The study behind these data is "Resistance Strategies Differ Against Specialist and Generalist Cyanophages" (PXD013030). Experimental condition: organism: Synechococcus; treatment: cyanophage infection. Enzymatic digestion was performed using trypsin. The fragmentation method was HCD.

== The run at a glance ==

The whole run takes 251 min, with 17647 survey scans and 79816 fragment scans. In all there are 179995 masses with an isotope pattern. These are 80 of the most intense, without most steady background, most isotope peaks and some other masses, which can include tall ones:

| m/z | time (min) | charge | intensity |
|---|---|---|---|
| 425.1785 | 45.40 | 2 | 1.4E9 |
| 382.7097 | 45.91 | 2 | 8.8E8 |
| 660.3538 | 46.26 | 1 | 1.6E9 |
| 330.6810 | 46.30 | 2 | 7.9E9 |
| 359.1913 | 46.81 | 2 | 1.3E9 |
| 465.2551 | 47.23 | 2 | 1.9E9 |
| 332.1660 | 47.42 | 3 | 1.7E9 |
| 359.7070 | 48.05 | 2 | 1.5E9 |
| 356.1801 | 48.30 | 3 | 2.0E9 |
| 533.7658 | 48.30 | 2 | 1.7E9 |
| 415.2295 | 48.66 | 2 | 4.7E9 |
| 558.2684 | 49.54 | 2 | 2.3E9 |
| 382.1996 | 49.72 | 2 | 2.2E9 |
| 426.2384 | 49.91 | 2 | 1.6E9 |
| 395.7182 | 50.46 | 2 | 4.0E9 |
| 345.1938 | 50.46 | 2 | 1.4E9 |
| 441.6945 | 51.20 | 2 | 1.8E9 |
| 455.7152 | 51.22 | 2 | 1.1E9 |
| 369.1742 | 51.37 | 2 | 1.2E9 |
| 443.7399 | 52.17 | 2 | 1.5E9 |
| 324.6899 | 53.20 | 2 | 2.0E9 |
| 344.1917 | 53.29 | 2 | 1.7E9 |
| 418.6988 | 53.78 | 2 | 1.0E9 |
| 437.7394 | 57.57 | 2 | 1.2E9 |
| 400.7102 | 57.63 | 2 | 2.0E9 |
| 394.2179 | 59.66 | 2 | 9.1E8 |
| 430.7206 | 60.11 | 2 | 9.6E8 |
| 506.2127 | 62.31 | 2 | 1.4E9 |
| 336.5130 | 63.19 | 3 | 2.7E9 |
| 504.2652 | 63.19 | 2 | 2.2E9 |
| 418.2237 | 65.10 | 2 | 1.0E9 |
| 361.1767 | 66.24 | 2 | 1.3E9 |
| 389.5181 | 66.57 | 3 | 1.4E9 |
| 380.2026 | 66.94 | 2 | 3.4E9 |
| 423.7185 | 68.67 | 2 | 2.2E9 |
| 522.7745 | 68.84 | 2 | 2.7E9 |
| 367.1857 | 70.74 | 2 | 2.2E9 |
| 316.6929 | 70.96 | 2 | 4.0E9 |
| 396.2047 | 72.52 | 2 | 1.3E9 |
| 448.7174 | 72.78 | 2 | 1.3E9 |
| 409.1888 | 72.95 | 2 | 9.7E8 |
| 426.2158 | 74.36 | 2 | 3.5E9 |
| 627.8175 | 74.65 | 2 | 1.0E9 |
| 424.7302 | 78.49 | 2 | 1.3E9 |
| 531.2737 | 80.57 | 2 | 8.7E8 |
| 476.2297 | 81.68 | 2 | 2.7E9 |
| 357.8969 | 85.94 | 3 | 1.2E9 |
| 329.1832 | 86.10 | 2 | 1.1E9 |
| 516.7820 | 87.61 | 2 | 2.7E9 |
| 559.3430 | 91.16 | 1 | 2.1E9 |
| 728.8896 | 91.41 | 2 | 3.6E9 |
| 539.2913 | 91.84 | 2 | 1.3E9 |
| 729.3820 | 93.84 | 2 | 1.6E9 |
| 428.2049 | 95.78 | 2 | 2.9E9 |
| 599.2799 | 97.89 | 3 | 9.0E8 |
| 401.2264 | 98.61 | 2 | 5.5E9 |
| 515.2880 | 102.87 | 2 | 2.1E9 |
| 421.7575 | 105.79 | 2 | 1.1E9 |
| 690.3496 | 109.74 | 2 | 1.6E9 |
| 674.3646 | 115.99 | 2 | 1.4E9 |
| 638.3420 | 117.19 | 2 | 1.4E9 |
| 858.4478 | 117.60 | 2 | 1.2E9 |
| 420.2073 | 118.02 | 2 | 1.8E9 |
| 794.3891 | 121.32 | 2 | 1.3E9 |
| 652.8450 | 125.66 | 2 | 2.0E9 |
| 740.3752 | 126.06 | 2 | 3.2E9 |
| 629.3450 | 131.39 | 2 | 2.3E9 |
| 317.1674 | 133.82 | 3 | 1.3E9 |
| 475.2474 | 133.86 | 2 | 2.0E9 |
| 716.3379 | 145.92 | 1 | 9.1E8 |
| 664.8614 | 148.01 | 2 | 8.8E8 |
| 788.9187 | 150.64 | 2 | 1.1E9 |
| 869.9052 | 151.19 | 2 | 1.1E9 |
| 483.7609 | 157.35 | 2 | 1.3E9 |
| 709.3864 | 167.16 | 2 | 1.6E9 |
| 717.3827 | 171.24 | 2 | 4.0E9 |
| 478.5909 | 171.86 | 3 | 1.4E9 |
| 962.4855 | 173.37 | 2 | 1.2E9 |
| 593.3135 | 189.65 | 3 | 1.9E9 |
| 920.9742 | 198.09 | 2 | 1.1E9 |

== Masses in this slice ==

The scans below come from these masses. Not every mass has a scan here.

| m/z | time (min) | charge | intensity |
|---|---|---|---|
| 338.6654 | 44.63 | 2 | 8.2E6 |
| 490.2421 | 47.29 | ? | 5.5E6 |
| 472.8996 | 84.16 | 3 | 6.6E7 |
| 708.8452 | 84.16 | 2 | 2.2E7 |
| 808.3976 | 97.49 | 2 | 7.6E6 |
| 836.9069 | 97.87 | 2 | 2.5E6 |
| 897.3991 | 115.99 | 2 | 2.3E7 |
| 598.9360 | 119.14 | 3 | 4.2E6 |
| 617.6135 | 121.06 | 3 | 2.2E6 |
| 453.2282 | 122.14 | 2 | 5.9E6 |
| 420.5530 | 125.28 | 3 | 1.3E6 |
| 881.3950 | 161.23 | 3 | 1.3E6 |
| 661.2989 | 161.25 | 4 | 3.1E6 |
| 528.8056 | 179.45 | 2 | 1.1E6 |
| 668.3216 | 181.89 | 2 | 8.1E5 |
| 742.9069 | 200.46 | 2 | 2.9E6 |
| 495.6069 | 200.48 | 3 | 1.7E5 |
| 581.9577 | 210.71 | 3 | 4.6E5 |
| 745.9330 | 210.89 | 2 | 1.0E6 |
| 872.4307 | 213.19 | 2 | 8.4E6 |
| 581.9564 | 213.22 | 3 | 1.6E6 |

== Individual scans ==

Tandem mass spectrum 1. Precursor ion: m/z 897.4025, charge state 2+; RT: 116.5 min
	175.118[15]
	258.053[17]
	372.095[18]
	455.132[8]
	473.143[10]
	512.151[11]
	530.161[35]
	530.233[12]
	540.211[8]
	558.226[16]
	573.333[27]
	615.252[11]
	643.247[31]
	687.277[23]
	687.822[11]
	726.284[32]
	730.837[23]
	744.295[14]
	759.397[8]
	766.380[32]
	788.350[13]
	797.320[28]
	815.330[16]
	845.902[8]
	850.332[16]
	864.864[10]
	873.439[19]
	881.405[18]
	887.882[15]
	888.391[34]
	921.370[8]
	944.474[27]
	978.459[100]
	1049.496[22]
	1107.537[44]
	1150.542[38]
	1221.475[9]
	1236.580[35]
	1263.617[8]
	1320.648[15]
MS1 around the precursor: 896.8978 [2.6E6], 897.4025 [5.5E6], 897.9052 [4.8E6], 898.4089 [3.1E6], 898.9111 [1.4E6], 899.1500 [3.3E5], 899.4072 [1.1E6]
Annotated peaks:
m/z 1107.537: y10
m/z 1236.580: y11
m/z 888.391: precursor-H2O++
m/z 944.474: y9
m/z 573.333: y5
m/z 730.837: y13++
m/z 873.439: y8
m/z 558.226: b5
m/z 850.332: b7
m/z 175.118: y1
m/z 788.350: y14++
m/z 530.233: a5
m/z 1221.475: b11
m/z 921.370: b8
m/z 759.397: y7
Hits:
* FADSHEYANADGELVR [0.99]

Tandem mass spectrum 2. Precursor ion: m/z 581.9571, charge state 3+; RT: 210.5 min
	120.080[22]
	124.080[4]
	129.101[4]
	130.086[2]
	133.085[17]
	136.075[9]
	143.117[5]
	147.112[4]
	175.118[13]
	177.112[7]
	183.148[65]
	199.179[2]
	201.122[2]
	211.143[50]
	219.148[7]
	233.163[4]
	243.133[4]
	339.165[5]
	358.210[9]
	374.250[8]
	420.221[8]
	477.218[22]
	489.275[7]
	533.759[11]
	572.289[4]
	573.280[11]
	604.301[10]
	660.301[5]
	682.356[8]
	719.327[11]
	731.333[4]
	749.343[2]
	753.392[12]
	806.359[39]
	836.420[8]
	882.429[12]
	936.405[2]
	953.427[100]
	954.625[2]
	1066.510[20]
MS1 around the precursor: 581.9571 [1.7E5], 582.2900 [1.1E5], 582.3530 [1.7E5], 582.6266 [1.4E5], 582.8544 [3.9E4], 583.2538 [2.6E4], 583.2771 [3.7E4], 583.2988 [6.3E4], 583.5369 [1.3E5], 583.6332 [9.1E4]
Annotated peaks:
m/z 120.080: imm F
m/z 753.392: y6
m/z 882.429: y7
m/z 604.301: y11-NH3++
m/z 136.075: imm Y
m/z 682.356: y5
m/z 420.221: y3
m/z 219.148: a2
m/z 660.301: b7-H2O
m/z 129.101: y1-H2O
m/z 731.333: b8-H2O
m/z 147.112: y1
m/z 749.343: b8
m/z 130.086: y1-NH3
Hits:
* FVN[Deamidated]GTASALEAVYSWK [0.85]

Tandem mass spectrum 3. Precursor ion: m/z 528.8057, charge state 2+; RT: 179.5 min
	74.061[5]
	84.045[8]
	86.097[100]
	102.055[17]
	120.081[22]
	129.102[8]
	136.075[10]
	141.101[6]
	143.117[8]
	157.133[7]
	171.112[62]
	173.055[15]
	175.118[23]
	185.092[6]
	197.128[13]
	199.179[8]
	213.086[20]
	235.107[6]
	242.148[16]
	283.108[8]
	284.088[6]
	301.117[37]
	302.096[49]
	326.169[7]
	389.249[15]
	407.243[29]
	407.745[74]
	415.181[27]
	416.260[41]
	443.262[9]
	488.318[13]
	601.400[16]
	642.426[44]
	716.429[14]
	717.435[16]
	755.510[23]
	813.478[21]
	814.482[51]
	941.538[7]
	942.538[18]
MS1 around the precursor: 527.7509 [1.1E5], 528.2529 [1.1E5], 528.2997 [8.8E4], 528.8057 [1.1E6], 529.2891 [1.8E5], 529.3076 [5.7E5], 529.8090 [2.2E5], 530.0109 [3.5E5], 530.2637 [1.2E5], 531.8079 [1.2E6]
Annotated peaks:
m/z 86.097: imm L/I
m/z 302.096: b3
m/z 642.426: y6
m/z 416.260: y4
m/z 415.181: b4
m/z 175.118: y1
m/z 755.510: y7
m/z 102.055: imm E
m/z 242.148: LGA internal
m/z 173.055: b2
m/z 84.045: imm E-H2O
m/z 284.088: b3-H2O
Hits:
* DGELILGALR [0.99]

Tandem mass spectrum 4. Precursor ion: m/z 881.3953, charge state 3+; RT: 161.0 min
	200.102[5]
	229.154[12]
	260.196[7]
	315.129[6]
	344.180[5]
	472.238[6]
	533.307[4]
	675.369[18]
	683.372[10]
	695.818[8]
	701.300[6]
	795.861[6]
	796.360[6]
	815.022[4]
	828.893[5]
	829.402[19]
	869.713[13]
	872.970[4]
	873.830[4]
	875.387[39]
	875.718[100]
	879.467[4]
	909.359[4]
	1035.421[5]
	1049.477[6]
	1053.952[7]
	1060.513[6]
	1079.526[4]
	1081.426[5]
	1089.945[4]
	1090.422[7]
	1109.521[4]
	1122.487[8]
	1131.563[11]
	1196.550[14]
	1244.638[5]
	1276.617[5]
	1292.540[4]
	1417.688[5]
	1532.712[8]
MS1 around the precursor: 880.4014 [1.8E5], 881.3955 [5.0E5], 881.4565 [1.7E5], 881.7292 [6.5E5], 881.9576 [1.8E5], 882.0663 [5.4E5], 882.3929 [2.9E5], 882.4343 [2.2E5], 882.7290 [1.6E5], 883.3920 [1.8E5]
Annotated peaks:
m/z 875.718: precursor-NH3+++
m/z 875.387: precursor-H2O+++
m/z 1196.550: y10
m/z 1122.487: y19++
m/z 695.818: y12++
m/z 260.196: y2
m/z 1053.952: y18++
m/z 796.360: y14++ 13C
m/z 315.129: QDA internal
m/z 795.861: y14++
m/z 1035.421: b9-NH3
m/z 200.102: b2
m/z 909.359: b17-NH3++
m/z 815.022: y21+++
m/z 1109.521: y9
m/z 533.307: y4
m/z 879.467: y7
m/z 873.830: b16-NH3++
m/z 1089.945: b20-H2O++
Hits:
* QAAQHC[Carbamidomethyl]LQDAEGHSDDAFQSWLK [0.90]

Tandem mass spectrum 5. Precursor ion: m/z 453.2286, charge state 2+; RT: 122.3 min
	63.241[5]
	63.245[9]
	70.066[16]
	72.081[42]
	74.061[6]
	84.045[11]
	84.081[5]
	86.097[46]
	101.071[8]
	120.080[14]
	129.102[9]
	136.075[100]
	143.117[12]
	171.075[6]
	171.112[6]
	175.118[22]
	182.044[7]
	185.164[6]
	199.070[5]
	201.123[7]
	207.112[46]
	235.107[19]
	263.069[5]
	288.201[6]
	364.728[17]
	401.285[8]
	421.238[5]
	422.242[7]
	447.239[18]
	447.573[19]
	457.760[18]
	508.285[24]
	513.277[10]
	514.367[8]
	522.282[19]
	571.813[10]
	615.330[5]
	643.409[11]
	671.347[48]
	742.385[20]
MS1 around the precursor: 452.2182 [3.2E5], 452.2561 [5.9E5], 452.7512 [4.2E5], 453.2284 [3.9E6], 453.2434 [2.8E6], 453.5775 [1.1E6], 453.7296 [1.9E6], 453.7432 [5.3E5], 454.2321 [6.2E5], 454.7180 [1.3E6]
Annotated peaks:
m/z 136.075: imm Y
m/z 671.347: y5
m/z 86.097: imm L/I
m/z 207.112: a2
m/z 508.285: y4
m/z 175.118: y1
m/z 742.385: y6
m/z 235.107: b2
m/z 288.201: y2
Hits:
* YAYGYLR [0.99]

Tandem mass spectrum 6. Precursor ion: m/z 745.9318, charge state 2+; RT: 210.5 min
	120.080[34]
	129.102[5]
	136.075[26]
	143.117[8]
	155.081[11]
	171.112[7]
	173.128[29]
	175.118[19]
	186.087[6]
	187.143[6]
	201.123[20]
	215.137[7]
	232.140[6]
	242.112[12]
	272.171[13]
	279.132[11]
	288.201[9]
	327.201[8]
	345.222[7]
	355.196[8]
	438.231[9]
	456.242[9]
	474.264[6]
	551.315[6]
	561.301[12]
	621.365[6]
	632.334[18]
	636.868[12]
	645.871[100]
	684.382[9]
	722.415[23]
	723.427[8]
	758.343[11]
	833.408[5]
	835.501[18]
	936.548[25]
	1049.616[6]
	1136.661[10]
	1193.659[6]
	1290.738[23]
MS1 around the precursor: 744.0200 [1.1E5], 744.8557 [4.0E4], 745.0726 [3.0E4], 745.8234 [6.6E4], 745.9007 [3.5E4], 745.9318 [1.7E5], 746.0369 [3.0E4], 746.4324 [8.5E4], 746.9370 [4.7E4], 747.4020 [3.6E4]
Annotated peaks:
m/z 645.871: y12++
m/z 173.128: a2
m/z 136.075: imm Y
m/z 936.548: y8
m/z 1290.738: y12
m/z 722.415: y6
m/z 201.123: b2
m/z 175.118: y1
m/z 835.501: y7
m/z 242.112: PGS internal
m/z 636.868: y12-H2O++
m/z 155.081: PG internal
m/z 1136.661: y10
m/z 456.242: PGSLT internal
m/z 143.117: LG-CO internal
m/z 355.196: b4
m/z 327.201: a4
m/z 345.222: y3
m/z 215.137: LT internal
m/z 171.112: LG internal
m/z 621.365: y5
m/z 187.143: LT-CO internal
m/z 232.140: y2
Hits:
* TVPGSLTITYILGR [0.99]

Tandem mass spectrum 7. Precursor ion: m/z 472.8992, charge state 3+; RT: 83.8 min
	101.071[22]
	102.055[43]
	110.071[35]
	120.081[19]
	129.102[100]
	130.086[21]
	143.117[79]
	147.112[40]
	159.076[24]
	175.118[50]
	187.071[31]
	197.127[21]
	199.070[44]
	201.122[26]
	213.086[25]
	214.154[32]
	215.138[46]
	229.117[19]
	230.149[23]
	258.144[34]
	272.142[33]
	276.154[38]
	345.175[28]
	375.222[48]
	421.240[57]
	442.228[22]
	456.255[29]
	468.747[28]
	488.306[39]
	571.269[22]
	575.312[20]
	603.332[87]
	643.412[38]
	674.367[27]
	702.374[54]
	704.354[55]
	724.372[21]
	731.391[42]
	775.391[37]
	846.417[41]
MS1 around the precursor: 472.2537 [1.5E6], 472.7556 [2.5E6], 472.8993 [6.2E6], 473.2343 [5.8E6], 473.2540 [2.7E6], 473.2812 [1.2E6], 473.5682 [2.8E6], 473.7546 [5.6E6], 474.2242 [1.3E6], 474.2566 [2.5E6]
Annotated peaks:
m/z 129.102: y1-H2O
m/z 603.332: y5
m/z 375.222: y3
m/z 102.055: imm E
m/z 731.391: y7
m/z 846.417: y8
m/z 147.112: y1
m/z 488.306: y4
m/z 276.154: y2
m/z 258.144: y2-H2O
m/z 345.175: b3
m/z 674.367: y6
m/z 230.149: b2
m/z 571.269: b5
m/z 442.228: b4
m/z 130.086: y1-NH3
Hits:
* TKDPEDGADLVEK [0.99]

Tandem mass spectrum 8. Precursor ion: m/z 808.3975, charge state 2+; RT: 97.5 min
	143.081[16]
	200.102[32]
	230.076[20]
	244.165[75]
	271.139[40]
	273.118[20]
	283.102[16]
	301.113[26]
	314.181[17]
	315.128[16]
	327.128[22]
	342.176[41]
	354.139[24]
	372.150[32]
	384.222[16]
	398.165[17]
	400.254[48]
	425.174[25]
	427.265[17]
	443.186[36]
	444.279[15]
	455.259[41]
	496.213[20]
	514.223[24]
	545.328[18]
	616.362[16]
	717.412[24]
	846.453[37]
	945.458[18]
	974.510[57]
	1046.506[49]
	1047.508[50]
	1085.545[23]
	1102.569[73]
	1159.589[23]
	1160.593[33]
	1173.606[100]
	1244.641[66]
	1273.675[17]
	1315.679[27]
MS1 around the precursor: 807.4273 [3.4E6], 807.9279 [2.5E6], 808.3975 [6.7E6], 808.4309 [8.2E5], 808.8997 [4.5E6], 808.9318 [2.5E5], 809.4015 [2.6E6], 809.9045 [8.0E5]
Annotated peaks:
m/z 1173.606: y11
m/z 244.165: y2
m/z 1102.569: y10
m/z 1244.641: y12
m/z 974.510: y9
m/z 342.176: AAAQ internal
m/z 271.139: AAQ internal
m/z 846.453: y8
m/z 443.186: b6
m/z 372.150: b5
m/z 200.102: AQ internal
m/z 1315.679: y13
m/z 301.113: b4
m/z 425.174: b6-H2O
m/z 717.412: y7
m/z 514.223: b7
m/z 354.139: b5-H2O
m/z 1085.545: y10-NH3
m/z 273.118: a4
m/z 496.213: b7-H2O
m/z 230.076: b3
m/z 545.328: y5
m/z 143.081: AA internal
m/z 315.128: DGAA internal
m/z 616.362: y6
m/z 283.102: b4-H2O
m/z 444.279: y4
Hits:
* GDGAAAAQQETATSLPK [0.99]

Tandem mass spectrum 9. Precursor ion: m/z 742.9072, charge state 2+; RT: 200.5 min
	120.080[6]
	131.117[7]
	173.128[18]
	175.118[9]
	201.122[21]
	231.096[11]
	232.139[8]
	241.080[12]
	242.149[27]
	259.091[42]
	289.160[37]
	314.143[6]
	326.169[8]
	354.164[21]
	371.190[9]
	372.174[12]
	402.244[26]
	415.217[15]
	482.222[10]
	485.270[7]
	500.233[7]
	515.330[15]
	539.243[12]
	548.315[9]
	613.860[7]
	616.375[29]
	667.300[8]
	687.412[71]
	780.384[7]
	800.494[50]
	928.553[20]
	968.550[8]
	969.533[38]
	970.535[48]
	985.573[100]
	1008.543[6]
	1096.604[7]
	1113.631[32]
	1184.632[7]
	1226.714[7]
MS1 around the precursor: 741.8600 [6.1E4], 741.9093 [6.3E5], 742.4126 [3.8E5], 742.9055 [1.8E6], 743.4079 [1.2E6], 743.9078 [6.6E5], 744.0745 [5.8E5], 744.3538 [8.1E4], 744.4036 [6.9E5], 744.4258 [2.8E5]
Annotated peaks:
m/z 985.573: y10
m/z 687.412: y7
m/z 800.494: y8
m/z 259.091: b2
m/z 289.160: y3
m/z 1113.631: y11
m/z 616.375: y6
m/z 242.149: LQ internal
m/z 402.244: y4
m/z 354.164: b3-H2O
m/z 928.553: y9
m/z 515.330: y5
m/z 372.174: b3
m/z 539.243: b5-H2O
m/z 241.080: b2-H2O
m/z 231.096: a2
m/z 482.222: b4-H2O
m/z 371.190: ELQ internal
m/z 548.315: y11-H2O++
m/z 175.118: y1
m/z 667.300: b6-H2O
m/z 968.550: y10-NH3
m/z 232.139: y2
m/z 1096.604: y11-NH3
m/z 500.233: b4
m/z 613.860: y12++
m/z 780.384: b7-H2O
m/z 1226.714: y12
m/z 314.143: QGQ internal
Hits:
* EELQGQIATLLGGR [0.99]

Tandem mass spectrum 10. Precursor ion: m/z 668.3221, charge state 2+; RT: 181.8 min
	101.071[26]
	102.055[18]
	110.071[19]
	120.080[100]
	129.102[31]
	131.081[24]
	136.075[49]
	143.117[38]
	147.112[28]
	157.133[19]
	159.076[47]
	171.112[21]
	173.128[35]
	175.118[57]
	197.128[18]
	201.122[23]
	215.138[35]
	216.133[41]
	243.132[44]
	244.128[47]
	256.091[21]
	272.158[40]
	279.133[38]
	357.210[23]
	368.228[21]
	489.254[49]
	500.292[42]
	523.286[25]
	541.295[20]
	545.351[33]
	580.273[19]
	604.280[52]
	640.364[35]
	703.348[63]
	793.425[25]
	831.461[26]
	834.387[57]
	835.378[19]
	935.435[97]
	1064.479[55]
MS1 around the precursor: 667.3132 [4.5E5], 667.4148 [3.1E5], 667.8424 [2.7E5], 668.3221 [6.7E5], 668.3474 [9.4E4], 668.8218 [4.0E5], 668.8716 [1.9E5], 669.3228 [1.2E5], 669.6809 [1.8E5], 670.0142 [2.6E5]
Annotated peaks:
m/z 935.435: y8
m/z 703.348: y6
m/z 175.118: y1
m/z 834.387: y7
m/z 1064.479: y9
m/z 604.280: y5
m/z 489.254: y4
m/z 159.076: b2
m/z 272.158: b3
m/z 131.081: a2
m/z 580.273: y10-H2O++
m/z 102.055: imm E
Hits:
* SALETMVDGAWR [0.99]

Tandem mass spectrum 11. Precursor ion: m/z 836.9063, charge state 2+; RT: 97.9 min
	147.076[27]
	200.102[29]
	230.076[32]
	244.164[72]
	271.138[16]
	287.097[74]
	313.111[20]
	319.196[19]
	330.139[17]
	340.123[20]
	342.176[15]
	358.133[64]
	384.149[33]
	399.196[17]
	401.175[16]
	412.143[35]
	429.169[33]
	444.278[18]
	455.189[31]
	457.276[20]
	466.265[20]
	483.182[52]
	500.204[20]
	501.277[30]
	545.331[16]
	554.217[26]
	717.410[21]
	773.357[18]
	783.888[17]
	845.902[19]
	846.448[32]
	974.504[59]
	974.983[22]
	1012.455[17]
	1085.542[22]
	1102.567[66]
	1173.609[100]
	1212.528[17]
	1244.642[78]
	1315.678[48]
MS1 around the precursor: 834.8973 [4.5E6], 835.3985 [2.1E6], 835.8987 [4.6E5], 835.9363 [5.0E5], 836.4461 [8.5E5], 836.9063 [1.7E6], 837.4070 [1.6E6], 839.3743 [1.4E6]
Annotated peaks:
m/z 1173.609: y11
m/z 1244.642: y12
m/z 287.097: b3
m/z 244.164: y2
m/z 1102.567: y10
m/z 358.133: b4
m/z 974.504: y9
m/z 1315.678: y13
m/z 429.169: b5
m/z 230.076: b2
m/z 846.448: y8
m/z 200.102: AQ internal
m/z 1085.542: y10-NH3
m/z 717.410: y7
m/z 500.204: b6
m/z 340.123: b4-H2O
m/z 444.278: y4
m/z 399.196: AAQQ internal
m/z 330.139: a4
m/z 545.331: y5
m/z 271.138: AAQ internal
m/z 401.175: a5
m/z 342.176: AAAQ internal
Hits:
* GD[Carbamidomethyl]GAAAAQQETATSLPK [0.45]
* [Carbamidomethyl]-GDGAAAAQQETATSLPK [0.15]
These differ only in where the modification sits.

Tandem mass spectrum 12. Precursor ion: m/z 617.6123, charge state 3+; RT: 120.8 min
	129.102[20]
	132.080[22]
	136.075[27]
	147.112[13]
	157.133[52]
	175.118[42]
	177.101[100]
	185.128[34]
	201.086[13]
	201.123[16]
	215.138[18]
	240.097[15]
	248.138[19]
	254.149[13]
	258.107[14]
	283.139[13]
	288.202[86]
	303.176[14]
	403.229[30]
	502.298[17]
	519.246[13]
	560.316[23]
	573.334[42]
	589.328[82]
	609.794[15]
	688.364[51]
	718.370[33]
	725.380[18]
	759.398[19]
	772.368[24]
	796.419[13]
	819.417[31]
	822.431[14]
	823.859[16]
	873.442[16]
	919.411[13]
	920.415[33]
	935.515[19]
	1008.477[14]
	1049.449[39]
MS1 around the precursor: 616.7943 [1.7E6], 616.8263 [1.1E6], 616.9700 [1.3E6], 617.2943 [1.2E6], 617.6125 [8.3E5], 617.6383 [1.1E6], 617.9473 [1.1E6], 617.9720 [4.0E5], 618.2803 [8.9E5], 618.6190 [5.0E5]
Annotated peaks:
m/z 177.101: a1
m/z 688.364: y6
m/z 573.334: y5
m/z 175.118: y1
m/z 136.075: imm Y
m/z 248.138: a2
m/z 759.398: y7
m/z 873.442: y8
m/z 609.794: y11-H2O++
Hits:
* [Carbamidomethyl]-FADSHEYANADGELVR [0.30]

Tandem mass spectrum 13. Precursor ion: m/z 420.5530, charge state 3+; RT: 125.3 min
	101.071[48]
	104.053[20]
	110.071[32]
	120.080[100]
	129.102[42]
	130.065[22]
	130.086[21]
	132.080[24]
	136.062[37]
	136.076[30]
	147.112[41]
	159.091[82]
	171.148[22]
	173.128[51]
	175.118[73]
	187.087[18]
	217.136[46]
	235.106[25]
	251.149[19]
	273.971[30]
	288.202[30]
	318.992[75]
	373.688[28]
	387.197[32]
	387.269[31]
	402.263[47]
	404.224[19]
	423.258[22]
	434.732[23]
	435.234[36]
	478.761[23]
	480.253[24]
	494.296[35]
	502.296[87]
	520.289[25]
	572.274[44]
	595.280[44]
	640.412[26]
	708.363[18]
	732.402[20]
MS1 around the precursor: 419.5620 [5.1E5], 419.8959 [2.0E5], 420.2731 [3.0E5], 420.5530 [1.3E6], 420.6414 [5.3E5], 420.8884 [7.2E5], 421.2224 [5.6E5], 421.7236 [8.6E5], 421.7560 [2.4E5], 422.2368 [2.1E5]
Annotated peaks:
m/z 502.296: y4
m/z 159.091: imm W
m/z 175.118: y1
m/z 101.071: imm Q
m/z 572.274: b5
m/z 387.197: b3
m/z 387.269: y3
m/z 288.202: y2
Hits:
* RTEQGWDVLR [0.99]

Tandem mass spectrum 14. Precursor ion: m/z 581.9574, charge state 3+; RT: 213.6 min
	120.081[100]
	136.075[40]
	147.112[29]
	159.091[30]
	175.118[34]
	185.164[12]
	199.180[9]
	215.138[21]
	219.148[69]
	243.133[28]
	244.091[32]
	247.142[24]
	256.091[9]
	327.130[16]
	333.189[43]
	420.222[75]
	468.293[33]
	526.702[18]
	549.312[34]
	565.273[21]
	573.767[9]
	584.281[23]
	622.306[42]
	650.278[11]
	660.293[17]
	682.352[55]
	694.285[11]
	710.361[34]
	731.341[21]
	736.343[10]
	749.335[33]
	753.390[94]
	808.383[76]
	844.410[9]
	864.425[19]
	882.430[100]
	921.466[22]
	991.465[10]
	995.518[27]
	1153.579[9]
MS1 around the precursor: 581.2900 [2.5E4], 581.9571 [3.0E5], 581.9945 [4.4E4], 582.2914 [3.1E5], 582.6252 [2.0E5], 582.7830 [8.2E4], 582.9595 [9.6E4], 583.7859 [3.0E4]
Same precursor as scan 2, but 3 min later. Recurring here: that scan's b8, y1, y3, y5, y6 and y7.
Annotated peaks:
m/z 882.430: y7
m/z 120.081: imm F
m/z 753.390: y6
m/z 420.222: y3
m/z 219.148: a2
m/z 682.352: y5
m/z 333.189: y2
m/z 136.075: imm Y
m/z 749.335: b8
m/z 159.091: imm W
m/z 147.112: y1
m/z 243.133: LE internal
m/z 995.518: y8
m/z 247.142: b2
m/z 731.341: b8-H2O
m/z 565.273: y4-H2O
m/z 215.138: LE-CO internal
m/z 864.425: y7-H2O
m/z 660.293: b7-H2O
m/z 991.465: b10
m/z 844.410: b9-H2O
m/z 1153.579: y10
Hits:
* FVN[Deamidated]GTASALEAVYSWK [0.90]

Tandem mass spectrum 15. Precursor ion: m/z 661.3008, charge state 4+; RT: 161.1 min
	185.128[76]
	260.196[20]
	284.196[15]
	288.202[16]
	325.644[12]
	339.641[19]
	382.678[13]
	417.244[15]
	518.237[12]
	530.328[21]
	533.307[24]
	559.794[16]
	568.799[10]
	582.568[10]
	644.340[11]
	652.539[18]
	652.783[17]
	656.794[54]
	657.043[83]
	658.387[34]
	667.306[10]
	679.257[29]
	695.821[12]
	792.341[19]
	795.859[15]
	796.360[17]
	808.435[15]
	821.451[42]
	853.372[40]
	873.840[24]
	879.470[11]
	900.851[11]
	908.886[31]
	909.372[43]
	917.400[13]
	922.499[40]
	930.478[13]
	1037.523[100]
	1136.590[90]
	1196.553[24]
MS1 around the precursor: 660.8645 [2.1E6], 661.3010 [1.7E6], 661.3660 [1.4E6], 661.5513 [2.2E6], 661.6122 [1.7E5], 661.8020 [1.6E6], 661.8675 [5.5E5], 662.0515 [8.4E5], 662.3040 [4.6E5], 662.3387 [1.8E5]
The same neutral mass as scan 4, at another charge and at about the same time. Recurring here: that scan's y2, y4, y7, y10, y12++ and y14++.
Annotated peaks:
m/z 657.043: precursor-NH3++++
m/z 656.794: precursor-H2O++++
m/z 853.372: y15++
m/z 679.257: b6-NH3
m/z 1196.553: y10
m/z 533.307: y4
m/z 873.840: b16-NH3++
m/z 260.196: y2
m/z 339.641: b6-H2O++
m/z 792.341: b7-NH3
m/z 796.360: y14++ 13C
m/z 808.435: y6
m/z 795.859: y14++
m/z 917.400: y16++
m/z 695.821: y12++
m/z 879.470: y7
m/z 644.340: y5-NH3
m/z 667.306: y11++
Hits:
* QAAQHC[Carbamidomethyl]LQDAEGHSDDAFQSWLK [0.90]
Likely also present: AIVDTYQLEIR/2 at m/z 660.86, with b2 185.128, b3 284.196, y2 288.202, y3 417.244, y4 530.328, y5 658.387, y6 821.451, y7 922.499, y8 1037.523, y9 1136.590

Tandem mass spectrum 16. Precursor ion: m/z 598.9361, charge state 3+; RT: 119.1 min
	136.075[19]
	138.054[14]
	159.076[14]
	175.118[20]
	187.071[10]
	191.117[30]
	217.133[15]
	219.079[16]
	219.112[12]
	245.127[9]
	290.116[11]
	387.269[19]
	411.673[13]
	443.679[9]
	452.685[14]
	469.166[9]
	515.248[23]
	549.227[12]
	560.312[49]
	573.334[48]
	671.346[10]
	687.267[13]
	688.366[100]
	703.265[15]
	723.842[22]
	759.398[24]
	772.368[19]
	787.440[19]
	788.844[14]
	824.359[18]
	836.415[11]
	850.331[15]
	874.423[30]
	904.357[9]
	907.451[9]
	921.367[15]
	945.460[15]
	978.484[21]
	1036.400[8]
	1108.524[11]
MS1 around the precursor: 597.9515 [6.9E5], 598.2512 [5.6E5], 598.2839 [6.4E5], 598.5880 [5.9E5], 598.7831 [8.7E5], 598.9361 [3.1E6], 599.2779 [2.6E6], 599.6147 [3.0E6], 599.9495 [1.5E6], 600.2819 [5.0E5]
Compared with scan 1, the neutral mass is about 1.00 Da heavier. Recurring here: that scan's b7, b8, y1, y5 and y7. Moved by the same mass, divided by the ion's charge: scan 1's y8 to 874.423, y9 to 945.460, y10 to 1108.524, y14++ to 788.844.
Annotated peaks:
m/z 688.366: y6
m/z 573.334: y5
m/z 874.423: y8
m/z 191.117: a2
m/z 759.398: y7
m/z 175.118: y1
m/z 387.269: y3
m/z 136.075: imm Y
m/z 824.359: y15++
m/z 921.367: b8
m/z 945.460: y9
m/z 850.331: b7
m/z 788.844: y14++
m/z 159.076: AD-CO internal
m/z 687.267: b6
m/z 219.112: b2
m/z 1108.524: y10
m/z 187.071: AD internal
m/z 469.166: DSHE internal
m/z 1036.400: b9
Hits:
* FADSHEYAN[Deamidated]ADGELVR [0.99]

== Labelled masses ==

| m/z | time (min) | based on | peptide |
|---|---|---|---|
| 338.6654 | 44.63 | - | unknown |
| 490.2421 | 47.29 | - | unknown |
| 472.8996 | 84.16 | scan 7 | TKDPEDGADLVEK |
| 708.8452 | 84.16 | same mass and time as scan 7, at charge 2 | TKDPEDGADLVEK |
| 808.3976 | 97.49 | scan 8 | GDGAAAAQQETATSLPK |
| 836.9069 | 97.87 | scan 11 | GD[Carbamidomethyl]GAAAAQQETATSLPK (only a guess) |
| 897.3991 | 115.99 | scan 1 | FADSHEYANADGELVR |
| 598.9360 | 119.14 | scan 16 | FADSHEYAN[Deamidated]ADGELVR |
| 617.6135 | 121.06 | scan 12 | [Carbamidomethyl]-FADSHEYANADGELVR (only a guess) |
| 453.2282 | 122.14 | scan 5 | YAYGYLR |
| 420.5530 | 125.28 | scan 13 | RTEQGWDVLR |
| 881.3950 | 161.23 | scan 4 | QAAQHC[Carbamidomethyl]LQDAEGHSDDAFQSWLK |
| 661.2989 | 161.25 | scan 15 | QAAQHC[Carbamidomethyl]LQDAEGHSDDAFQSWLK |
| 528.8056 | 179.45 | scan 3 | DGELILGALR |
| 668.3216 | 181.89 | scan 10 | SALETMVDGAWR |
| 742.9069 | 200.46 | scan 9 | EELQGQIATLLGGR |
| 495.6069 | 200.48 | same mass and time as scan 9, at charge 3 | EELQGQIATLLGGR |
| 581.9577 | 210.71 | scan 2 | FVN[Deamidated]GTASALEAVYSWK |
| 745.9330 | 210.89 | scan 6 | TVPGSLTITYILGR |
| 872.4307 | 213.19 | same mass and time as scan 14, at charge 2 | FVN[Deamidated]GTASALEAVYSWK |
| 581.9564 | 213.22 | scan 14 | FVN[Deamidated]GTASALEAVYSWK |